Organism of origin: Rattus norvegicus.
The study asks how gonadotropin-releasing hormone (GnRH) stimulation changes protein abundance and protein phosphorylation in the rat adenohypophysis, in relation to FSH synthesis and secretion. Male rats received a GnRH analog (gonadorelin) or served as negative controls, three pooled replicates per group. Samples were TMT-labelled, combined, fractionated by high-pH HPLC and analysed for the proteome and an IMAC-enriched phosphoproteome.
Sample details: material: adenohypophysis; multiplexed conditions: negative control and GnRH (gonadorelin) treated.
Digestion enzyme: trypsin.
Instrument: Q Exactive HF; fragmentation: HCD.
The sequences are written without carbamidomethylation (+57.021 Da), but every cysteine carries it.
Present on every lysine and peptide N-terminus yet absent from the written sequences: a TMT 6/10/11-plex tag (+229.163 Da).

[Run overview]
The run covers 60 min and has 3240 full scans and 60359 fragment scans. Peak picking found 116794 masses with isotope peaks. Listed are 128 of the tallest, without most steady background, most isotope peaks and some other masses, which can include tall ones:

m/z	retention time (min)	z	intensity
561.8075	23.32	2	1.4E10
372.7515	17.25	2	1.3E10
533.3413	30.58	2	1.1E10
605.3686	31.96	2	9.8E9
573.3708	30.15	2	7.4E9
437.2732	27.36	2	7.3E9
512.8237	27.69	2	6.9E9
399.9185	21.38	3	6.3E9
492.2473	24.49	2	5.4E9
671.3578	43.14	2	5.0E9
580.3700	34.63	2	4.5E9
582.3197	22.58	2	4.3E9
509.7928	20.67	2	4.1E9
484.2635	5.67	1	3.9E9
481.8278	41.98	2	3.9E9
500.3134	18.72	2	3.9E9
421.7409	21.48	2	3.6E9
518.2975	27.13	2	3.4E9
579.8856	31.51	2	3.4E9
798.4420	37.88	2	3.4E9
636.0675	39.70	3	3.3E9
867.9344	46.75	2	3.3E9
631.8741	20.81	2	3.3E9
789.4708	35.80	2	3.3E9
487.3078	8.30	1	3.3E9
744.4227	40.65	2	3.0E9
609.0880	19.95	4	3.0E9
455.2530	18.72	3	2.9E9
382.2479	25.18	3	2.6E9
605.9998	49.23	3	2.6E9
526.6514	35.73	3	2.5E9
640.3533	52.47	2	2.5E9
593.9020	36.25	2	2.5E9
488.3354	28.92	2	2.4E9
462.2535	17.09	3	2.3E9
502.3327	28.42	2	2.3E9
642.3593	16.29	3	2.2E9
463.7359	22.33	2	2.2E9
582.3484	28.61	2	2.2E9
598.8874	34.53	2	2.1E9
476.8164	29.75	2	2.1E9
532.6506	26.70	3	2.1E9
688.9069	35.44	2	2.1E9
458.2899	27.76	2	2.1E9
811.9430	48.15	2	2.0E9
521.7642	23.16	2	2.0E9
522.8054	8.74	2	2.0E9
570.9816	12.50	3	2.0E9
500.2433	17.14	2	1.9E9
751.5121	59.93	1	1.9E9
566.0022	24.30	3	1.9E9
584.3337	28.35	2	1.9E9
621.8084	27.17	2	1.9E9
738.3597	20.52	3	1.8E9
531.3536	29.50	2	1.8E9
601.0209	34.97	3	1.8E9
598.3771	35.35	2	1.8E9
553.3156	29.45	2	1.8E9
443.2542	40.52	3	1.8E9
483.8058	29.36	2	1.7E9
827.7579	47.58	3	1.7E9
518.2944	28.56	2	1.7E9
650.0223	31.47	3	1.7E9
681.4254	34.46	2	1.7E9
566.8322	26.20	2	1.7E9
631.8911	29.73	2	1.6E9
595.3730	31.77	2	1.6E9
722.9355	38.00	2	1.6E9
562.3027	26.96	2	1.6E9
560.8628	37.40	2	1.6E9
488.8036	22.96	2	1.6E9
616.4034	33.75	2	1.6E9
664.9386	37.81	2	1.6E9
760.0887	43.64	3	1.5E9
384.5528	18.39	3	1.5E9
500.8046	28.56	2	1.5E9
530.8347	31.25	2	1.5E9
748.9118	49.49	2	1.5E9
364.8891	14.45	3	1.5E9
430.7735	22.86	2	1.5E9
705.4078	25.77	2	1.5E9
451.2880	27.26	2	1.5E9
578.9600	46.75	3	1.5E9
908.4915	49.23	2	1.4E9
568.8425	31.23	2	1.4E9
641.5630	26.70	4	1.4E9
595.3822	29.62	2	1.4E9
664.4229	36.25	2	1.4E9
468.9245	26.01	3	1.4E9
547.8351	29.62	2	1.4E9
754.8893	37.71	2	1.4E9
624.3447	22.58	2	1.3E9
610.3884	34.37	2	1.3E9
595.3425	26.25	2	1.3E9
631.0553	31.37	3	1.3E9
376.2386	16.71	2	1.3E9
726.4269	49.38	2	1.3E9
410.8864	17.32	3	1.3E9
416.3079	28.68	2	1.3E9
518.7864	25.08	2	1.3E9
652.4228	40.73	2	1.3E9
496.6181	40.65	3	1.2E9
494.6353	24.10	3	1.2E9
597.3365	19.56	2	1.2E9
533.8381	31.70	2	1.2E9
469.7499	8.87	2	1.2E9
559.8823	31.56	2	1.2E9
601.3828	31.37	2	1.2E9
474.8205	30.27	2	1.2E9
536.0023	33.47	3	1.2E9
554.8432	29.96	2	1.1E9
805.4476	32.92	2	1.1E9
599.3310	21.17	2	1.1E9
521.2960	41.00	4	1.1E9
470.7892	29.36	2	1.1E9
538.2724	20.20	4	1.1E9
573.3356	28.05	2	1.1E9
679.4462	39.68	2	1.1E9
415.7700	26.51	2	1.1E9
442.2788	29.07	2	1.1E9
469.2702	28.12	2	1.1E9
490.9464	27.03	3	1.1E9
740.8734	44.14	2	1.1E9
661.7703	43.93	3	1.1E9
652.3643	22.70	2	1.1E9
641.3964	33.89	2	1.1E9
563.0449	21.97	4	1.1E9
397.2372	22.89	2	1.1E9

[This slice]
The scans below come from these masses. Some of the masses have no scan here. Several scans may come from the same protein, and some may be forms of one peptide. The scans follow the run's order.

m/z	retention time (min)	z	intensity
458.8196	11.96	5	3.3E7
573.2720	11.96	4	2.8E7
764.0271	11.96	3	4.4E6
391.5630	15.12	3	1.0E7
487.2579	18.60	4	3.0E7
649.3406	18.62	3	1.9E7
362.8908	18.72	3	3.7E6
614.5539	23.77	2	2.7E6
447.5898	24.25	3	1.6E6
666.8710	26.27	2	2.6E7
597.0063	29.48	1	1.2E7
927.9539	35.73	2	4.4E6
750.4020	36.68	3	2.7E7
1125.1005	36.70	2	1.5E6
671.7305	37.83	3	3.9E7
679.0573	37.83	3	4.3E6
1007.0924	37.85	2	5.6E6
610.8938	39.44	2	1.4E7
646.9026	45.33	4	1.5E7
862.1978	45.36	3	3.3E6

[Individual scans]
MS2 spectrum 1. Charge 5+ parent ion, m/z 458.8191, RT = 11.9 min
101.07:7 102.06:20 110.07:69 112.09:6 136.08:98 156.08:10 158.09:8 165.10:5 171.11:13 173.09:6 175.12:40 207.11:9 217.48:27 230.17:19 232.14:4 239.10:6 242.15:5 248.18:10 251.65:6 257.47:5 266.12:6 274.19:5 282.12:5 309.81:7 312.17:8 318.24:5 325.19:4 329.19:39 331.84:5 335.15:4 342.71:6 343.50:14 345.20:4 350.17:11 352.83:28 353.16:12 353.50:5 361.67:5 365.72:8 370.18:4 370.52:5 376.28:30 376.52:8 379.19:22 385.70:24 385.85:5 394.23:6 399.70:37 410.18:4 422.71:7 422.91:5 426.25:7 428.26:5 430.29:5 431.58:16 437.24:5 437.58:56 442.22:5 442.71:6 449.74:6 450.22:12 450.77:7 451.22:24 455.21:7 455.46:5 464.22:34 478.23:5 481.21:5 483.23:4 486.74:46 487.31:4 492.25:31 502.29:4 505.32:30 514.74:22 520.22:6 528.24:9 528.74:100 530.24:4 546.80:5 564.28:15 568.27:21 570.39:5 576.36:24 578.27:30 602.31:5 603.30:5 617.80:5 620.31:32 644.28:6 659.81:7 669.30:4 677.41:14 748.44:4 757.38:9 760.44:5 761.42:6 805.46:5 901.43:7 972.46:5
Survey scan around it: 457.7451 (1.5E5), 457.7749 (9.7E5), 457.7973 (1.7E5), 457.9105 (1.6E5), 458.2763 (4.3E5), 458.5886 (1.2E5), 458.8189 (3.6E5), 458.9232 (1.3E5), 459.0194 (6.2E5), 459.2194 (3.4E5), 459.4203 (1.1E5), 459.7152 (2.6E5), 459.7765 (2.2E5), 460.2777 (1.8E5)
Putative IDs:
* RDCHEEVYAGSHQYPGR: 98%
Source protein: Golgi resident protein GCP60 (Acbd3, Q7TNY6)
Fragment ions: 101.07: Imm-Q | 102.06: Imm-E | 110.07: Imm-H | 112.09: Imm-R-NH3 | 136.08: Imm-Y | 158.09: y1-NH3+ | 165.10: y3++ | 175.12: y1+ | 230.17: whole tag | 232.14: y2+ | 242.15: b2-H2O++ | 266.12: internal-HQ | 282.12: internal-GSH | 309.81: b5+++ | 312.17: y3-NH3+ | 329.19: y3+ | 335.15: internal-SHQ-H2O | 352.83: b6+++ | 353.16: internal-SHQ | 379.19: y6++ | 385.85: b7+++ | 399.70: b4++ | 410.18: internal-GSHQ | 422.71: y7++ | 442.22: y8-H2O++ | 442.71: y8-H2O++ iso1 | 451.22: y8++ | 455.21: y12+++ | 464.22: b5++ | 478.23: y9-NH3++ | 486.74: y9++ | 492.25: y4+ | 520.22: b6-NH3++ | 528.74: b6++ | 568.27: y10++ | 578.27: b7++ | 617.80: y11++ | 620.31: y5+ | 659.81: b8++ | 757.38: y6+ | 901.43: y8+ | 972.46: y9+

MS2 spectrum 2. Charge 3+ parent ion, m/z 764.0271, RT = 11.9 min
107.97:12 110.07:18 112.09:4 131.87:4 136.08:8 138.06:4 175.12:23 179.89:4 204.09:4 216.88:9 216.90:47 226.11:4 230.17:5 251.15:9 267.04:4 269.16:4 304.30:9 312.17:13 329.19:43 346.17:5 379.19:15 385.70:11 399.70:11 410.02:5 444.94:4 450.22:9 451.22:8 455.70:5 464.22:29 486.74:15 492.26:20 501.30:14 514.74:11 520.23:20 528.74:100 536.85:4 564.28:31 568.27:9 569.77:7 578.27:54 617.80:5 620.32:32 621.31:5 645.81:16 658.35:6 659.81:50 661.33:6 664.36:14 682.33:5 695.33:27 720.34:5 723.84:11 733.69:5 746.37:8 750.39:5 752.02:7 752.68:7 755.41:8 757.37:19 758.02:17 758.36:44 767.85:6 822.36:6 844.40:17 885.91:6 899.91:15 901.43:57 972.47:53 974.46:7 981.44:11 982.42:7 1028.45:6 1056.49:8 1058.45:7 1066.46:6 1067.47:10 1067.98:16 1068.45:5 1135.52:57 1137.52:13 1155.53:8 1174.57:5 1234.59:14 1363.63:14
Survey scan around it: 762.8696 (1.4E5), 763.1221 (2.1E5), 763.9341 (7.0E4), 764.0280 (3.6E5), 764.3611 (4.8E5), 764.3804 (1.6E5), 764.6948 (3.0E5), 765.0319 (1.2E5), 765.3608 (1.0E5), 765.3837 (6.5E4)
Same neutral mass as scan 1, at another charge and at about the same time. Shared peaks include scan 1's y6+, y6++, y8+, y8++, y9+, y9++, y10++ and y11++.
Putative IDs:
* RDCHEEVYAGSHQYPGR: 99%
Source protein: Golgi resident protein GCP60 (Acbd3, Q7TNY6)
Fragment ions: 110.07: Imm-H | 112.09: Imm-R-NH3 | 136.08: Imm-Y | 175.12: y1+ | 230.17: whole tag | 251.15: b2++ | 312.17: y3-NH3+ | 329.19: y3+ | 379.19: y6++ | 399.70: b4++ | 451.22: y8++ | 455.70: b5-NH3++ | 464.22: b5++ | 486.74: y9++ | 492.26: y4+ | 501.30: b2+ | 520.23: b6-NH3++ | 528.74: b6++ | 568.27: y10++ | 569.77: b7-NH3++ | 578.27: b7++ | 617.80: y11++ | 620.32: y5+ | 659.81: b8++ | 661.33: b3+ | 682.33: y12++ | 695.33: b9++ | 723.84: b10++ | 757.37: y6+ | 758.02: parent-H2O+++ | 758.36: parent-NH3+++ | 844.40: y7+ | 899.91: b13++ | 901.43: y8+ | 972.47: y9+ | 981.44: b14++ | 1056.49: b6+ | 1135.52: y10+ | 1137.52: b7-H2O+ | 1155.53: b7+ | 1234.59: y11+ | 1363.63: y12+

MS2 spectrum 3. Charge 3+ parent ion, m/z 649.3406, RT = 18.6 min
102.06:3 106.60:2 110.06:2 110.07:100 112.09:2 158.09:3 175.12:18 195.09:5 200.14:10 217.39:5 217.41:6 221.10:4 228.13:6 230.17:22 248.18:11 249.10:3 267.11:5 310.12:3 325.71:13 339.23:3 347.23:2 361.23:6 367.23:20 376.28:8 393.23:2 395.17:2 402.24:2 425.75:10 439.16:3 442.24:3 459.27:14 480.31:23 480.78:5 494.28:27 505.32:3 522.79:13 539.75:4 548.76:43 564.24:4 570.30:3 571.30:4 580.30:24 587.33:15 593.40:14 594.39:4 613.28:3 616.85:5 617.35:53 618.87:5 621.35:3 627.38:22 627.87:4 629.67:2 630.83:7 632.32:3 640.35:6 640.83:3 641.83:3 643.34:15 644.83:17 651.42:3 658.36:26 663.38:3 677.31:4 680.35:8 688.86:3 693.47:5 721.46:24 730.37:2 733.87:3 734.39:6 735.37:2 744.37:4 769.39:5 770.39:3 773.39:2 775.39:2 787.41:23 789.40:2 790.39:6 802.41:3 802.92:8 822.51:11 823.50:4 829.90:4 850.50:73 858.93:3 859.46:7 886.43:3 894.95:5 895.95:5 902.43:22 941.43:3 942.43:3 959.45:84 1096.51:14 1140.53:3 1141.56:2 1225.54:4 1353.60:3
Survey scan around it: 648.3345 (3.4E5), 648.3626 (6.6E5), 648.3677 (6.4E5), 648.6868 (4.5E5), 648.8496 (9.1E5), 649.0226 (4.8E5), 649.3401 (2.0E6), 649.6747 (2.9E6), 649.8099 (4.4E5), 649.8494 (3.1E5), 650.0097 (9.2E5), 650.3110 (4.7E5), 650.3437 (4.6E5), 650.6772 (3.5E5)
Putative IDs:
* HLLGAEHGDEAQGGGLR: 99%
Source protein: WD repeat-containing protein 18 (Wdr18, Q499N3)
Fragment ions: 102.06: Imm-E | 110.07: Imm-H | 112.09: Imm-R-NH3 | 158.09: y1-NH3+ | 175.12: y1+ | 195.09: internal-HG | 228.13: internal-GGL | 230.17: whole tag | 249.10: internal-EH-H2O | 267.11: internal-EH | 310.12: internal-HGD | 325.71: b4++ | 339.23: a1+ | 361.23: b5++ | 367.23: b1+ | 395.17: internal-GAEH | 402.24: y4+ | 425.75: b6++ | 439.16: internal-EHGD | 442.24: y5-NH3+ | 459.27: y5+ | 480.31: b2+ | 494.28: b7++ | 522.79: b8++ | 539.75: y11-H2O++ | 548.76: y11++ | 570.30: y6-NH3+ | 571.30: b9-H2O++ | 580.30: b9++ | 587.33: y6+ | 593.40: b3+ | 613.28: y12++ | 643.34: parent-H2O+++ | 644.83: b10++ | 658.36: y7+ | 677.31: y14++ | 680.35: b11++ | 721.46: b5+ | 735.37: b12-H2O++ | 744.37: b12++ | 769.39: y8-H2O+ | 770.39: y8-NH3+ | 787.41: y8+ | 790.39: y16++ | 829.90: b15++ | 850.50: b6+ | 902.43: y9+ | 942.43: y10-NH3+ | 959.45: y10+ | 1096.51: y11+ | 1225.54: y12+

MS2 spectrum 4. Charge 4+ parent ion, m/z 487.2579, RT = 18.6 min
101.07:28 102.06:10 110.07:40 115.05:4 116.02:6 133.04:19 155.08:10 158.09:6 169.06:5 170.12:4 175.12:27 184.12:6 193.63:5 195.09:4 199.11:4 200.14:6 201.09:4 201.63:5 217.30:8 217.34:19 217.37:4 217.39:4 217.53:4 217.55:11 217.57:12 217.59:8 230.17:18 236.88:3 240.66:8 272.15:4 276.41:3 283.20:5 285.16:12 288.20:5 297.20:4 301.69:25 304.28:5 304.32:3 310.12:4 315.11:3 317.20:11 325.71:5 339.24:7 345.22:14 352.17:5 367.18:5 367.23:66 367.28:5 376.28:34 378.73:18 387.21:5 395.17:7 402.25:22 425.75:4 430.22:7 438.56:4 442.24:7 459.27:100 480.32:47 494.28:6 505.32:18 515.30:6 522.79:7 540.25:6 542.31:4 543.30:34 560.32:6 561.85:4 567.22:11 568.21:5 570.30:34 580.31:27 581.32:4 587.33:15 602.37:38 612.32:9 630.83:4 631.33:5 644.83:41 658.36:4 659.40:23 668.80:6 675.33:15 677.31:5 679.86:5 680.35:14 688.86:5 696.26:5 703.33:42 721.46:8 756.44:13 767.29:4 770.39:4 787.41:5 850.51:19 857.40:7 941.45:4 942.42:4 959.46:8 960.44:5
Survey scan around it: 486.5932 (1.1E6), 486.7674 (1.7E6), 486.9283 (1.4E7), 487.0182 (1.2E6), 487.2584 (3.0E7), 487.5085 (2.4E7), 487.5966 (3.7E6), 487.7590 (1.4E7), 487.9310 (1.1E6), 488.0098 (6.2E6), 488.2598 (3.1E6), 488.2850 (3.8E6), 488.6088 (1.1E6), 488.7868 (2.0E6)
The same neutral mass as scan 3, at another charge and at about the same time. The peaks in common include scan 3's y1+, y4+, y5+, y6+, y7+, y8+, y10+ and y14++.
Putative IDs:
* HLLGAEHGDEAQGGGLR: 99%
Source protein: WD repeat-containing protein 18 (Wdr18, Q499N3)
Fragment ions: 101.07: Imm-Q | 102.06: Imm-E | 110.07: Imm-H | 115.05: internal-GG | 158.09: y1-NH3+ | 175.12: y1+ | 184.12: b1++ | 195.09: internal-HG | 201.09: internal-AE | 201.63: y4++ | 230.17: whole tag | 240.66: b2++ | 288.20: y2+ | 297.20: b3++ | 310.12: internal-HGD | 325.71: b4++ | 339.24: a1+ | 345.22: y3+ | 367.23: b1+ | 387.21: b9+++ | 395.17: internal-GAEH | 402.25: y4+ | 425.75: b6++ | 430.22: b10+++ | 442.24: y5-NH3+ | 459.27: y5+ | 480.32: b2+ | 494.28: b7++ | 522.79: b8++ | 540.25: y11-NH3++ | 570.30: y6-NH3+ | 580.31: b9++ | 587.33: y6+ | 644.83: b10++ | 658.36: y7+ | 668.80: y14-NH3++ | 677.31: y14++ | 680.35: b11++ | 721.46: b5+ | 770.39: y8-NH3+ | 787.41: y8+ | 850.51: b6+ | 941.45: y10-H2O+ | 942.42: y10-NH3+ | 959.46: y10+
Apparently also in the isolation window: SPECPGPEK [z=3] - 376.28: y1+ | 505.32: y2+ | 543.30: b3+ | 602.37: y3+ | 659.40: y4+ | 703.33: b4+ | 756.44: y5+ | 857.40: b6+

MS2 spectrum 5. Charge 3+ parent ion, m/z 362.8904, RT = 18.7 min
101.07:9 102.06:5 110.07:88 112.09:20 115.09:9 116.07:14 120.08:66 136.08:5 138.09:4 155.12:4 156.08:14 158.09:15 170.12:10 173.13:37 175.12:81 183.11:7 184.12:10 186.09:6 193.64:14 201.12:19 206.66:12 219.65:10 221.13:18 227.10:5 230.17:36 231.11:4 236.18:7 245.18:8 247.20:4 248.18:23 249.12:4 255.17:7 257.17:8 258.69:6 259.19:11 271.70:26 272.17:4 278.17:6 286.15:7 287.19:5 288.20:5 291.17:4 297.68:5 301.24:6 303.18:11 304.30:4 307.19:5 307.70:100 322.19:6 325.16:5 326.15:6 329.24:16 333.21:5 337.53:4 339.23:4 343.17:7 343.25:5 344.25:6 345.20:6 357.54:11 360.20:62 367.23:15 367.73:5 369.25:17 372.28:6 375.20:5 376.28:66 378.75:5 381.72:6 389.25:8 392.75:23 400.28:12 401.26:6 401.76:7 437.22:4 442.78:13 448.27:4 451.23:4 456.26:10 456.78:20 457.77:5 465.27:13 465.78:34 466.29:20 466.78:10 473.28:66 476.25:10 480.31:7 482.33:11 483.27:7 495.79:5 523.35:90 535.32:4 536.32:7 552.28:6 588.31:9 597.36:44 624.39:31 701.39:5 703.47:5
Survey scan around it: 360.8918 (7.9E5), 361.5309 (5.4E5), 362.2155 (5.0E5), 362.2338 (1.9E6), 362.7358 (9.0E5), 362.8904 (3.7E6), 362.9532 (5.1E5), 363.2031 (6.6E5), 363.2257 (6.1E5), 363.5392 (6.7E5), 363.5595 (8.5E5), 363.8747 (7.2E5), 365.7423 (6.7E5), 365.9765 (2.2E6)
Putative IDs:
* RLDLGQR: 99%
Source protein: E3 ubiquitin-protein ligase LRSAM1 (Lrsam1, A0A8I6AEY5)
Fragment ions: 101.07: Imm-Q | 112.09: Imm-R-NH3 | 158.09: y1-NH3+ | 175.12: y1+ | 193.64: b1++ | 230.17: whole tag | 286.15: y2-NH3+ | 303.18: y2+ | 307.70: b3++ | 343.17: y3-NH3+ | 360.20: y3+ | 392.75: b5++ | 448.27: b6-NH3++ | 456.26: y4-NH3+ | 456.78: b6++ | 473.28: y4+ | 482.33: b2-NH3+ | 588.31: y5+ | 597.36: b3-NH3+ | 701.39: y6+

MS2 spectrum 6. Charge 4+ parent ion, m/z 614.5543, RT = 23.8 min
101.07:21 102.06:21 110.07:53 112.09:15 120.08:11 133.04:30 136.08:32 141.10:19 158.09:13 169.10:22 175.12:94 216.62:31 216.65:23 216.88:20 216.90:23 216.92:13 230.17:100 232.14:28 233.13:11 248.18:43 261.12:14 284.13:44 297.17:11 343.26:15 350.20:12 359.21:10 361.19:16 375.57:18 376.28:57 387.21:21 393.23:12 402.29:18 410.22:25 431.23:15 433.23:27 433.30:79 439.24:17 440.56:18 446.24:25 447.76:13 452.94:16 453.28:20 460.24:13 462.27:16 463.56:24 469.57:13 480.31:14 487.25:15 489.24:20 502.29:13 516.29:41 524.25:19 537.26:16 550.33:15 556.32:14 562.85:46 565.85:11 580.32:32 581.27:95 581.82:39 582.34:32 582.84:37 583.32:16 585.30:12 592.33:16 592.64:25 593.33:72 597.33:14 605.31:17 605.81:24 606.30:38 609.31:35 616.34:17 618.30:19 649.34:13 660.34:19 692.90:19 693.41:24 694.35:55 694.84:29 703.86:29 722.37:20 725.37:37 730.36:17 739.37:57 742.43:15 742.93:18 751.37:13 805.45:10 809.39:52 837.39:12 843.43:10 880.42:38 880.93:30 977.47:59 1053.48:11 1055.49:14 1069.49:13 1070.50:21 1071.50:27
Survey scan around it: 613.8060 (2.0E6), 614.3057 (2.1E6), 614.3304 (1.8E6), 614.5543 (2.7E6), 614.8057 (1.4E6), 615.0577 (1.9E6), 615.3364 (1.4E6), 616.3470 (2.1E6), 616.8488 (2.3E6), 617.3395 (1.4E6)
Putative IDs:
* RPWPQHQCSAPADLGYEGR isolated at M+1: 99%
Source protein: Protein phosphatase 1E (Ppm1e, Q80Z30)
Fragment ions: 101.07: Imm-Q | 102.06: Imm-E | 110.07: Imm-H | 112.09: Imm-R-NH3 | 133.04: Imm-C(cam) | 136.08: Imm-Y | 158.09: y1-NH3+ | 175.12: y1+ | 230.17: whole tag | 232.14: y2+ | 284.13: internal-PAD | 361.19: y3+ | 387.21: b7+++ | 440.56: b8+++ | 447.76: b5++ | 469.57: b9+++ | 489.24: y9++ | 516.29: b6++ | 524.25: y4+ | 580.32: b7++ | 581.27: y5+ | 660.34: b8++ | 694.35: y6+ | 694.84: b9-H2O++ | 703.86: b9++ | 730.36: b10-H2O++ | 739.37: b10++ | 809.39: y7+ | 880.42: y8+ | 880.93: b13++ | 977.47: y9+

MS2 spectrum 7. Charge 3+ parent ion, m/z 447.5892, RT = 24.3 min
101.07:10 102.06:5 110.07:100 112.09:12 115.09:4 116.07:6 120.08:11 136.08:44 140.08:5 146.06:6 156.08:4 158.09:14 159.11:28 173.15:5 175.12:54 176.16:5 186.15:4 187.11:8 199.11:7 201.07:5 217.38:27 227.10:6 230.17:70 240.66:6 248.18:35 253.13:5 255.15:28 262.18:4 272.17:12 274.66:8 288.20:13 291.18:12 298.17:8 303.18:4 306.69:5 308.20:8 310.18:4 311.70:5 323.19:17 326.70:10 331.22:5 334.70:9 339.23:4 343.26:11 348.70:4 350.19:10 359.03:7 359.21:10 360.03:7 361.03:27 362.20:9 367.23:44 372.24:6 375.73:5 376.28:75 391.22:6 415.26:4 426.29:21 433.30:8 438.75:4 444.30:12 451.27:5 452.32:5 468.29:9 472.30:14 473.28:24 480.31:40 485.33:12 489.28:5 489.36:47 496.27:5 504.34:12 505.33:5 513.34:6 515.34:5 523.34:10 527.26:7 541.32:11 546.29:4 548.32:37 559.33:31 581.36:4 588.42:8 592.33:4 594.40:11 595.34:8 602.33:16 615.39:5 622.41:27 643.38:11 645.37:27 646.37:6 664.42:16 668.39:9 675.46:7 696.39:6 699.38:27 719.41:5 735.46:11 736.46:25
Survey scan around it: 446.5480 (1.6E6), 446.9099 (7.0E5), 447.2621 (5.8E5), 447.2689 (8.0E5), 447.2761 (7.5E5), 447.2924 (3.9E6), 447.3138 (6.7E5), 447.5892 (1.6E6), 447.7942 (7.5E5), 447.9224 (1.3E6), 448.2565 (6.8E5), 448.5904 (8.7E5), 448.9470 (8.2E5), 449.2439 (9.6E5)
Putative IDs:
* ELSHPPLYR: 99%
Source protein: SOS Ras/Rho guanine nucleotide exchange factor 2 (Sos2, A0ABK0M1M3)
Fragment ions: 102.06: Imm-E | 110.07: Imm-H | 112.09: Imm-R-NH3 | 136.08: Imm-Y | 158.09: y1-NH3+ | 175.12: y1+ | 230.17: whole tag | 274.66: y4++ | 308.20: internal-PPL | 323.19: y5++ | 331.22: a1+ | 348.70: b4++ | 359.21: b1+ | 444.30: a2+ | 451.27: y3+ | 472.30: b2+ | 541.32: b3-H2O+ | 548.32: y4+ | 559.33: b3+ | 645.37: y5+ | 668.39: a4+ | 696.39: b4+

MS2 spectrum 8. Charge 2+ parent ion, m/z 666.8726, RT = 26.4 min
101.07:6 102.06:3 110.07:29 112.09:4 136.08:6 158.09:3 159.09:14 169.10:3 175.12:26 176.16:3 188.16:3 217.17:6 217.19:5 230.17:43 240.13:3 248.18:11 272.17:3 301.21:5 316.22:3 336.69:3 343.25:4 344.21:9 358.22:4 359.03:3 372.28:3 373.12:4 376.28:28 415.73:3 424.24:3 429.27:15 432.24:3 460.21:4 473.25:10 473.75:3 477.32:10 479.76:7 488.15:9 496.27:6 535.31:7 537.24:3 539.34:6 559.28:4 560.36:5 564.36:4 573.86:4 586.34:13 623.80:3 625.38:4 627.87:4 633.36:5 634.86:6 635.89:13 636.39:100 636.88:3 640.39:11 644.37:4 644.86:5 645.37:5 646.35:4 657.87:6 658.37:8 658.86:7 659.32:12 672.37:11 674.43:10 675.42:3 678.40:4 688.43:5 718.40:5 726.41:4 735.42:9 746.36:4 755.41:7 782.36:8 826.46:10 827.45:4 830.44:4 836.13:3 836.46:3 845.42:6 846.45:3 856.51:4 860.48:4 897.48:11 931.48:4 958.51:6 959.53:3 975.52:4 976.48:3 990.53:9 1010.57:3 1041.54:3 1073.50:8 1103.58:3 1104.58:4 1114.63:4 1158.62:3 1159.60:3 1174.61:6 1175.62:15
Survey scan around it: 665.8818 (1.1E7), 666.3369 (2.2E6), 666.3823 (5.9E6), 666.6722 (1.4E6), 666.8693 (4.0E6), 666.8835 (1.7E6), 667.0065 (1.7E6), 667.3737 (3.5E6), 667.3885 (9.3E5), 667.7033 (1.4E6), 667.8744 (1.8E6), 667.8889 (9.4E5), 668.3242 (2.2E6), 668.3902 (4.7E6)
Putative IDs:
* QDADSVITVR: 90%
Source protein: Golgi resident protein GCP60 (Acbd3, Q7TNY6)
Fragment ions: 101.07: Imm-Q | 112.09: Imm-R-NH3 | 158.09: y1-NH3+ | 175.12: y1+ | 230.17: whole tag | 358.22: b1+ | 473.25: b2+ | 657.87: parent-H2O++ | 658.37: parent-H2O++ iso1 | 659.32: b4+ | 674.43: y6+ | 746.36: b5+ | 845.42: b6+ | 860.48: y8+ | 958.51: b7+ | 975.52: y9+ | 1041.54: b8-H2O+ | 1158.62: b9+

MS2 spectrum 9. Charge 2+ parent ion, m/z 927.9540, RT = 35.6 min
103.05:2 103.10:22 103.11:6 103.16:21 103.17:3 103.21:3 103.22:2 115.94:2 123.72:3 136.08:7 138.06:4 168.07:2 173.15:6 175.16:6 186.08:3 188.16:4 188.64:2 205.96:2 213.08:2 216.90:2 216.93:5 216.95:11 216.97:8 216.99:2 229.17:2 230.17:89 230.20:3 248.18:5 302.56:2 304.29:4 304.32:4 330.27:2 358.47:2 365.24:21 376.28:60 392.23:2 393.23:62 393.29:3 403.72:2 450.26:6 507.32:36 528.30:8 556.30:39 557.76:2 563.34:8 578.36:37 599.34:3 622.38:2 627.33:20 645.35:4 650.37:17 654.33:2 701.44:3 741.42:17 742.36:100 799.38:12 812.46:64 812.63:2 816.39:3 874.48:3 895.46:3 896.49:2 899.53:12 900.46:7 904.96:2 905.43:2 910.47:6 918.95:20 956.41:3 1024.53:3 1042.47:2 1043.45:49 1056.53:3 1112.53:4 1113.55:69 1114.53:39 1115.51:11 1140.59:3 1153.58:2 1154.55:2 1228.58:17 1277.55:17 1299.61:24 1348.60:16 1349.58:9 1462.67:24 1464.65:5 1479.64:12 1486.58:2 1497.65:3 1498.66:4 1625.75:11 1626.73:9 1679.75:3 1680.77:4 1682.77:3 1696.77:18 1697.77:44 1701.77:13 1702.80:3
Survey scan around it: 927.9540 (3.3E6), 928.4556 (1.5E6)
Putative IDs:
* YYADGEDAYAMK: 99%
Source protein: N-alpha-acetyltransferase 11 (Naa11, Q4V8K3)
Fragment ions: 136.08: Imm-Y | 230.17: whole tag | 365.24: a1+ | 376.28: y1+ | 393.23: b1+ | 507.32: y2+ | 528.30: a2+ | 556.30: b2+ | 578.36: y3+ | 599.34: a3+ | 627.33: b3+ | 741.42: y4+ | 742.36: b4+ | 799.38: b5+ | 812.46: y5+ | 918.95: parent-H2O++ | 1043.45: b7+ | 1056.53: y7+ | 1113.55: y8+ | 1228.58: y9+ | 1277.55: b9+ | 1299.61: y10+ | 1348.60: b10+ | 1462.67: y11+ | 1479.64: b11+

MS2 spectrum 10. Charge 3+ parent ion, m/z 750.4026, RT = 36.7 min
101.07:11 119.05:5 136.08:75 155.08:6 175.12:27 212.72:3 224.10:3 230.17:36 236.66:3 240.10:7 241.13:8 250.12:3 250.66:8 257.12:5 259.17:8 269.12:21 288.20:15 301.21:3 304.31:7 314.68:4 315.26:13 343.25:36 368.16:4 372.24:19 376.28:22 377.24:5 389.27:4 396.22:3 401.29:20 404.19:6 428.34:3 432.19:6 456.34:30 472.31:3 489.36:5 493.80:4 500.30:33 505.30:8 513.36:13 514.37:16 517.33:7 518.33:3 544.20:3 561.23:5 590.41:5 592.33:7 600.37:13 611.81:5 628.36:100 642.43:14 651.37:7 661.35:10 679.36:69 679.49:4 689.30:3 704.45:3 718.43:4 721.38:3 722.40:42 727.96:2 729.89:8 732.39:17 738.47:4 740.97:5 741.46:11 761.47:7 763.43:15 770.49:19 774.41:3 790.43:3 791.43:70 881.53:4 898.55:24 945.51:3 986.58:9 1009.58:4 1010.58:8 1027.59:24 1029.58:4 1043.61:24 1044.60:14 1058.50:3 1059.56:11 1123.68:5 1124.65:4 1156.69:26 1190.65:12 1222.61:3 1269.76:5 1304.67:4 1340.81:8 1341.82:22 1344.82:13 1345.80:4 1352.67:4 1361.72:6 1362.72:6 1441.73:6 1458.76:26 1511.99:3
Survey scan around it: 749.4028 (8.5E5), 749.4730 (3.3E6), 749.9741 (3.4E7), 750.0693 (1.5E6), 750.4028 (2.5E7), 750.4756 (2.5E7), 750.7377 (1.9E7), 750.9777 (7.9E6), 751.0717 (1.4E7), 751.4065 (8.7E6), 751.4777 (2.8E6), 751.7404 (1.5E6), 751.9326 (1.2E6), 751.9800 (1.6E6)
Putative IDs:
* AAQQYPGNYEQQQILIR: 99%
Source protein: Golgi resident protein GCP60 (Acbd3, Q7TNY6)
Fragment ions: 101.07: Imm-Q | 136.08: Imm-Y | 155.08: internal-PG | 175.12: y1+ | 230.17: whole tag | 257.12: internal-QQ | 269.12: internal-PGN | 288.20: y2+ | 301.21: b1+ | 372.24: b2+ | 377.24: y6-NH3++ | 401.29: y3+ | 472.31: a3+ | 500.30: b3+ | 505.30: y8-H2O++ | 514.37: y4+ | 561.23: internal-PGNYE | 600.37: a4+ | 628.36: b4+ | 642.43: y5+ | 721.38: y12-NH3++ | 729.89: y12++ | 763.43: a5+ | 770.49: y6+ | 791.43: b5+ | 881.53: y7-NH3+ | 898.55: y7+ | 945.51: b7+ | 1009.58: y8-H2O+ | 1027.59: y8+ | 1190.65: y9+ | 1222.61: b9+ | 1361.72: y11+ | 1362.72: y11+ iso1 | 1458.76: y12+

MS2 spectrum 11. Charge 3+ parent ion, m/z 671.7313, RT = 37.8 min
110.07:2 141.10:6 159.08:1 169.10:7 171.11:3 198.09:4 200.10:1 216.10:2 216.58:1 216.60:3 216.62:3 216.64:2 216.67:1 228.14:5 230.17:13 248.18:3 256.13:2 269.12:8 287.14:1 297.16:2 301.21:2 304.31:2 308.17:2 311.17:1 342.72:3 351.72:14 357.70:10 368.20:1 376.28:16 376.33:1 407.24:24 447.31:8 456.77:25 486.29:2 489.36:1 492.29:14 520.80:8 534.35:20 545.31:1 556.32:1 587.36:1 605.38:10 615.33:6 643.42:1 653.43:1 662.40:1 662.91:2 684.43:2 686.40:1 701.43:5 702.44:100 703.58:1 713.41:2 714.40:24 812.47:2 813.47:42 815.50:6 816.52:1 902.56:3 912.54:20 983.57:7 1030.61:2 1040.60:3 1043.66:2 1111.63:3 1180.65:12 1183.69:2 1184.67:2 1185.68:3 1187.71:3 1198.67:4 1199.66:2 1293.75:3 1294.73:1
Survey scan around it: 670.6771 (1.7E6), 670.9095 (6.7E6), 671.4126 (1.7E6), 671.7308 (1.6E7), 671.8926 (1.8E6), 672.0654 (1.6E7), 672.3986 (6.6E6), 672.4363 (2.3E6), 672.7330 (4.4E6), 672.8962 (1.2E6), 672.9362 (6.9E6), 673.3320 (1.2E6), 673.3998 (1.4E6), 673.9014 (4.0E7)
Putative IDs:
* QQEVVVAGASLPASAK: 99%
Source protein: a variant or close relative of Golgi resident protein GCP60 (Acbd3, Q7TNY6)
Fragment ions: 141.10: internal-PA-CO | 159.08: internal-AS | 169.10: internal-PA | 171.11: internal-VA | 198.09: internal-GAS-H2O | 200.10: internal-AGA | 216.10: internal-GAS | 228.14: internal-VAG | 230.17: whole tag | 256.13: internal-PAS | 287.14: internal-AGAS | 342.72: y5-H2O++ | 351.72: y5++ | 376.28: y1+ | 447.31: y2+ | 486.29: b2+ | 534.35: y3+ | 605.38: y4+ | 615.33: b3+ | 684.43: y5-H2O+ | 686.40: a4+ | 702.44: y5+ | 714.40: b4+ | 813.47: b5+ | 902.56: y7+ | 912.54: b6+ | 983.57: b7+ | 1030.61: y9+ | 1040.60: b8+ | 1111.63: b9+ | 1180.65: b10-H2O+ | 1183.69: y11-NH3+ | 1198.67: b10+ | 1293.75: b11-H2O+ | 1294.73: b11-NH3+

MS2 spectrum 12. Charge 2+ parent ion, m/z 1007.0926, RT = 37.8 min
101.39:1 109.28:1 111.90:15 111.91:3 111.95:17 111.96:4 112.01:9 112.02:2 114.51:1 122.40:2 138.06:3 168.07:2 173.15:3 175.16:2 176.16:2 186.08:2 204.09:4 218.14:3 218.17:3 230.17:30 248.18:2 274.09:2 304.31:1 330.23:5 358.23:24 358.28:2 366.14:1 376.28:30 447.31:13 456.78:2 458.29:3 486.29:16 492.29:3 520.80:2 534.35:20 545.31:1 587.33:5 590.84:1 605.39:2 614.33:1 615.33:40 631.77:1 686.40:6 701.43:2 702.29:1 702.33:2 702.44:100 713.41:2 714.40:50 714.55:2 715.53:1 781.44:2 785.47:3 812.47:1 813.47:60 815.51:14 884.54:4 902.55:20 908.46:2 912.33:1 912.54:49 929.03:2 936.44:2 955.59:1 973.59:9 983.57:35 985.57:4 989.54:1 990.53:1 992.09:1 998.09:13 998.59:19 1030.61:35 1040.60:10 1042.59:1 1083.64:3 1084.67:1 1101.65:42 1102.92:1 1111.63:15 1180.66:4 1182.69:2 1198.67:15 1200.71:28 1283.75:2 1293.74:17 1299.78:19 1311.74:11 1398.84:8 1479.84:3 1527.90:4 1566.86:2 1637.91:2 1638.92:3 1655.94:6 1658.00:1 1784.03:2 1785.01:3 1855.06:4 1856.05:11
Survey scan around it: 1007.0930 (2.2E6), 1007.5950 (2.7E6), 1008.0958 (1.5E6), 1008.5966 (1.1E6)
The same neutral mass as scan 11, in a different charge state and at about the same time. Recurring here: scan 11's b10+, y1+, y2+, y3+, y4+, y5+, y7+ and y9+.
Putative IDs:
* QQEVVVAGASLPASAK: 99%
Source protein: a variant or close relative of Golgi resident protein GCP60 (Acbd3, Q7TNY6)
Fragment ions: 230.17: whole tag | 330.23: a1+ | 358.23: b1+ | 376.28: y1+ | 447.31: y2+ | 458.29: a2+ | 486.29: b2+ | 534.35: y3+ | 587.33: a3+ | 605.39: y4+ | 615.33: b3+ | 686.40: a4+ | 702.44: y5+ | 714.40: b4+ | 785.47: a5+ | 813.47: b5+ | 815.51: y6+ | 884.54: y7-H2O+ | 902.55: y7+ | 912.54: b6+ | 955.59: y8-H2O+ | 973.59: y8+ | 983.57: b7+ | 998.09: parent-H2O++ | 998.59: parent-H2O++ iso1 | 1030.61: y9+ | 1040.60: b8+ | 1083.64: y10-H2O+ | 1101.65: y10+ | 1111.63: b9+ | 1180.66: b10-H2O+ | 1198.67: b10+ | 1200.71: y11+ | 1283.75: a11+ | 1293.74: b11-H2O+ | 1299.78: y12+ | 1311.74: b11+ | 1398.84: y13+ | 1479.84: b13+ | 1527.90: y14+ | 1637.91: b15+ | 1638.92: y15-NH3+ | 1655.94: y15+

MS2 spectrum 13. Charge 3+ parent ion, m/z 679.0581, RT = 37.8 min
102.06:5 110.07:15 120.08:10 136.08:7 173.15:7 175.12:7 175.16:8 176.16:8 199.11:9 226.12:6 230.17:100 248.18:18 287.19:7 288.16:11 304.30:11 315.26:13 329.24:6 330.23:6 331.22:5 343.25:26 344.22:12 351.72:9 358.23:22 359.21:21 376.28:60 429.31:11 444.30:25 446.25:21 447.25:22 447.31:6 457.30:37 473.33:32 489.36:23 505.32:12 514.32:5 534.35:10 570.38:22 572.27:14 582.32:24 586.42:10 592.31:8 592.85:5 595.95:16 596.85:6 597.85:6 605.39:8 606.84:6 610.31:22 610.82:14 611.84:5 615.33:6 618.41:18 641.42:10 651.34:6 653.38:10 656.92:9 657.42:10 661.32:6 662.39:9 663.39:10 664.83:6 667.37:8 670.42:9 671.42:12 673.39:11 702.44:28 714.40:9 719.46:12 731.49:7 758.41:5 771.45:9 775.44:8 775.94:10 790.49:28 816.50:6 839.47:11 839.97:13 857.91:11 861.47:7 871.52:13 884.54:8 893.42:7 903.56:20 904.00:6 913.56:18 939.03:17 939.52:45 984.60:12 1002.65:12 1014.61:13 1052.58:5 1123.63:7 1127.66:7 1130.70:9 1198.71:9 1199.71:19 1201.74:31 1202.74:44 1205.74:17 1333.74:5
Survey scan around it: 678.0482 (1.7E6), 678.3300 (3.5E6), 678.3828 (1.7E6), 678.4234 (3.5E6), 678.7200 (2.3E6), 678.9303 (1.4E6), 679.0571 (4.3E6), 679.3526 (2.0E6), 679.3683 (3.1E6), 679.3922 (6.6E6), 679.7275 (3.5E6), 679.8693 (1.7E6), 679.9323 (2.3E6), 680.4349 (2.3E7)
Putative IDs: no reliable match

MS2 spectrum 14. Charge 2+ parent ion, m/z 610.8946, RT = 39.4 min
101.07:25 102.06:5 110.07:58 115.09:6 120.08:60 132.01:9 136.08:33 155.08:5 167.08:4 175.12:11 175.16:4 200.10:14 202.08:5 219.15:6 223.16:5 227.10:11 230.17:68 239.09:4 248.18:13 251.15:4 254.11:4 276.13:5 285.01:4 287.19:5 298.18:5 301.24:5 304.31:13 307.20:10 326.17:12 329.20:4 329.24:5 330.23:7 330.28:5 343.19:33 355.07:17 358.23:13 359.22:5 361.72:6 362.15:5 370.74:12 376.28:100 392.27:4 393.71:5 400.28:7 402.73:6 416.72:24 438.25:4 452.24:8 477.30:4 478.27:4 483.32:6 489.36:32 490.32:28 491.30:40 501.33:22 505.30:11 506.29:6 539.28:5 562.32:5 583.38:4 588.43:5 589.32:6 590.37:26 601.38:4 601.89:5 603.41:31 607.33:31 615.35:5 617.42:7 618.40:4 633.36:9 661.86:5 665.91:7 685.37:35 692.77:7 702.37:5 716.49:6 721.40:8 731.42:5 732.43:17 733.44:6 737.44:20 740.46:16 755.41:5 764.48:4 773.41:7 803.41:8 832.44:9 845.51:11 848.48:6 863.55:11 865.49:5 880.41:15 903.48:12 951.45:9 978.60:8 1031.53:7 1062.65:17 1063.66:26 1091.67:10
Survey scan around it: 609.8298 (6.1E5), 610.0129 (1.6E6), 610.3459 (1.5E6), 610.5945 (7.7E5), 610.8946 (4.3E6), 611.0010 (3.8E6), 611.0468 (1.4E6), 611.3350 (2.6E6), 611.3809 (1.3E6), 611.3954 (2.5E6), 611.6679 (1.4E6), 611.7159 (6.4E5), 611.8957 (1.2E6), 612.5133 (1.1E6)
Putative IDs:
* GAFGAVIK: 99%
Source protein: eIF-2-alpha kinase GCN2 (Eif2ak4, D4A7V9)
Fragment ions: 120.08: Imm-F | 230.17: whole tag | 276.13: internal-AFG | 287.19: b1+ | 330.23: y4++ | 358.23: b2+ | 376.28: y1+ | 477.30: a3+ | 489.36: y2+ | 505.30: b3+ | 562.32: b4+ | 588.43: y3+ | 601.89: parent-H2O++ | 615.35: b5-H2O+ | 633.36: b5+ | 716.49: y5+ | 732.43: b6+ | 845.51: b7+ | 863.55: y6+

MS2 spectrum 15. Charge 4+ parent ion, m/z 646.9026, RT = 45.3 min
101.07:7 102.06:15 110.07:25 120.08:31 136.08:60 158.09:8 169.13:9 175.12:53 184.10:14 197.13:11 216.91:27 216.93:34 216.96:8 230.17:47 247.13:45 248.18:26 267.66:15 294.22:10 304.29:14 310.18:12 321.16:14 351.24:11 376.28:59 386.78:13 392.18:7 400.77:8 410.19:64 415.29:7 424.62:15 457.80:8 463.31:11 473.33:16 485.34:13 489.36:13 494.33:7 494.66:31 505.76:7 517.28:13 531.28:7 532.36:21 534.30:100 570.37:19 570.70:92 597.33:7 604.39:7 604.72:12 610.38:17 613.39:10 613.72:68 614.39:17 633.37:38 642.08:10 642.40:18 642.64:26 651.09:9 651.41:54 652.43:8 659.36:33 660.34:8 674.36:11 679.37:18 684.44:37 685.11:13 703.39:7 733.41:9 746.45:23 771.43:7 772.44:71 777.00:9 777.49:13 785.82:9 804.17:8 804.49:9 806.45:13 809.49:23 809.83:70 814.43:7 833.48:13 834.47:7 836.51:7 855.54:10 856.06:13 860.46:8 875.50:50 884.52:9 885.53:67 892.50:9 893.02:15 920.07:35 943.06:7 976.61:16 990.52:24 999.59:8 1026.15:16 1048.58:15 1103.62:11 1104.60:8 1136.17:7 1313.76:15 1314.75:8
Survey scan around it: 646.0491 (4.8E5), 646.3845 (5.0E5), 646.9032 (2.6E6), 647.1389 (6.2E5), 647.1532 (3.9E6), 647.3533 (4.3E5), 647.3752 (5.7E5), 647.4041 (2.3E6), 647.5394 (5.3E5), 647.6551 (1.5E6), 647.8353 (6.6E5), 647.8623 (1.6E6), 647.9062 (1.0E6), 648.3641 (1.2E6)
Putative IDs:
* KNVNKPLLDEIVPVYR: 99%
Source protein: Golgi resident protein GCP60 (Acbd3, Q7TNY6)
Fragment ions: 102.06: Imm-E | 136.08: Imm-Y | 158.09: y1-NH3+ | 169.13: internal-VP-CO | 175.12: y1+ | 197.13: internal-VP | 230.17: whole tag | 267.66: y4++ | 294.22: b1++ | 321.16: y2-NH3+ | 351.24: b2++ | 400.77: b3++ | 424.62: b5+++ | 457.80: b4++ | 494.66: b7+++ | 517.28: y4-NH3+ | 532.36: b8+++ | 534.30: y4+ | 570.70: b9+++ | 613.72: b10+++ | 633.37: y5+ | 642.40: parent-H2O++++ | 642.64: parent-NH3++++ | 651.41: b11+++ | 684.44: b12+++ | 746.45: y6+ | 804.17: b15+++ | 855.54: b9++ | 875.50: y7+ | 884.52: y13-NH3++ | 893.02: y13++ | 920.07: b10++ | 976.61: b11++ | 990.52: y8+ | 999.59: y15++ | 1026.15: b12++ | 1103.62: y9+ | 1313.76: y11+

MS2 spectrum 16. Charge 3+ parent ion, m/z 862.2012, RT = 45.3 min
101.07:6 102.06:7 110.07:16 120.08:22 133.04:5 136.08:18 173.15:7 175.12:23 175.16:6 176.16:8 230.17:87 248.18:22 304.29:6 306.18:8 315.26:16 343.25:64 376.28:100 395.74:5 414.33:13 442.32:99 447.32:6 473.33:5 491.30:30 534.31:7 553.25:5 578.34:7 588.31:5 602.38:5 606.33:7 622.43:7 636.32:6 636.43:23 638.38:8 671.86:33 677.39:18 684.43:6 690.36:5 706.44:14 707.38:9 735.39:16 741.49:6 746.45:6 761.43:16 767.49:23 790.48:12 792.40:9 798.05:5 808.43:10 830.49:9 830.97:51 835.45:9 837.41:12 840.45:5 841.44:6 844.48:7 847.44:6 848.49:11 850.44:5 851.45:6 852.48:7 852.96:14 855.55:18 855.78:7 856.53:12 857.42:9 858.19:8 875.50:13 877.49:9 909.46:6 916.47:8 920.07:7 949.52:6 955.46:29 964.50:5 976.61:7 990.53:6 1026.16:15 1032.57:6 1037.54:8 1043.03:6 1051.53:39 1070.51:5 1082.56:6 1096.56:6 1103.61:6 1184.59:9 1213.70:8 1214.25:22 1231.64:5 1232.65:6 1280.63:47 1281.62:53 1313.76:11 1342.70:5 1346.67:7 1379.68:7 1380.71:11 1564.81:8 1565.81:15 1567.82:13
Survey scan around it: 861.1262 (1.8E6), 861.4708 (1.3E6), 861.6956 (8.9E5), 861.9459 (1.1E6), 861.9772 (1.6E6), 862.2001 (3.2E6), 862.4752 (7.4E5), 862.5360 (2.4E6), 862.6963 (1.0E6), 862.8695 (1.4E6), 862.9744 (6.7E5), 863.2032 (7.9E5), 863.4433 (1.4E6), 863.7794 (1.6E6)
Same neutral mass as scan 15, in a different charge state and at about the same time. Recurring here: scan 15's b12++, y1+, y4+, y6+, y7+, y8+, y9+ and y11+.
Putative IDs:
* KNVNKPLLDEIVPVYR: 90%
Source protein: Golgi resident protein GCP60 (Acbd3, Q7TNY6)
Fragment ions: 102.06: Imm-E | 136.08: Imm-Y | 175.12: y1+ | 230.17: whole tag | 534.31: y4+ | 636.43: b5++ | 741.49: b7++ | 746.45: y6+ | 798.05: b8++ | 855.55: b9++ | 856.53: parent-NH3+++ | 875.50: y7+ | 920.07: b10++ | 976.61: b11++ | 990.53: y8+ | 1026.16: b12++ | 1103.61: y9+ | 1313.76: y11+
Apparently also in the isolation window: LVPLDYGEDDK [z=2] - 376.28: y1+ | 442.32: b2+ | 491.30: y2+ | 606.33: y3+ | 767.49: b5+ | 792.40: y5+ | 955.46: y6+ | 1231.64: b9+ | 1280.63: y9+ | 1346.67: b10+ | 1379.68: y10+

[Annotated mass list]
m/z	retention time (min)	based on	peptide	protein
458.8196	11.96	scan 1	RDCHEEVYAGSHQYPGR	Acbd3
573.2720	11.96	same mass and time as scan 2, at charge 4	RDCHEEVYAGSHQYPGR	Acbd3
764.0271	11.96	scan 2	RDCHEEVYAGSHQYPGR	Acbd3
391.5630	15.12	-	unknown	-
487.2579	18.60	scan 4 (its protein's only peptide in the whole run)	HLLGAEHGDEAQGGGLR	Wdr18 (rests on one peptide)
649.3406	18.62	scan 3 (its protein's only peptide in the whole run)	HLLGAEHGDEAQGGGLR	Wdr18 (rests on one peptide)
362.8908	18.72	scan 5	RLDLGQR	Lrsam1
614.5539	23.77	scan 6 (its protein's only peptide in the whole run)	RPWPQHQCSAPADLGYEGR isolated at M+1	Ppm1e (rests on one peptide)
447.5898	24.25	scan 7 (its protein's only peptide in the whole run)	ELSHPPLYR	Sos2 (rests on one peptide)
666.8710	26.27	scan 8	QDADSVITVR	Acbd3
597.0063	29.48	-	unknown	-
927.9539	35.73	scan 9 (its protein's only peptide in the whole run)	YYADGEDAYAMK	Naa11 (rests on one peptide)
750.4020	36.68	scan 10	AAQQYPGNYEQQQILIR	Acbd3
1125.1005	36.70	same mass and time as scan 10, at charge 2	AAQQYPGNYEQQQILIR	Acbd3
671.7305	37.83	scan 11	QQEVVVAGASLPASAK	a variant or close relative of Acbd3
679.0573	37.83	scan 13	unknown	-
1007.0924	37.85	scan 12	QQEVVVAGASLPASAK	a variant or close relative of Acbd3
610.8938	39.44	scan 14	GAFGAVIK	Eif2ak4
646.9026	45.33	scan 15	KNVNKPLLDEIVPVYR	Acbd3
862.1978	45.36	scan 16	KNVNKPLLDEIVPVYR	Acbd3

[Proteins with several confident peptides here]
- Scans 1, 2, 8, 10, 11, 12, 15 and 16: 5 peptides of Golgi resident protein GCP60 (Acbd3, Q7TNY6) or of its close relatives.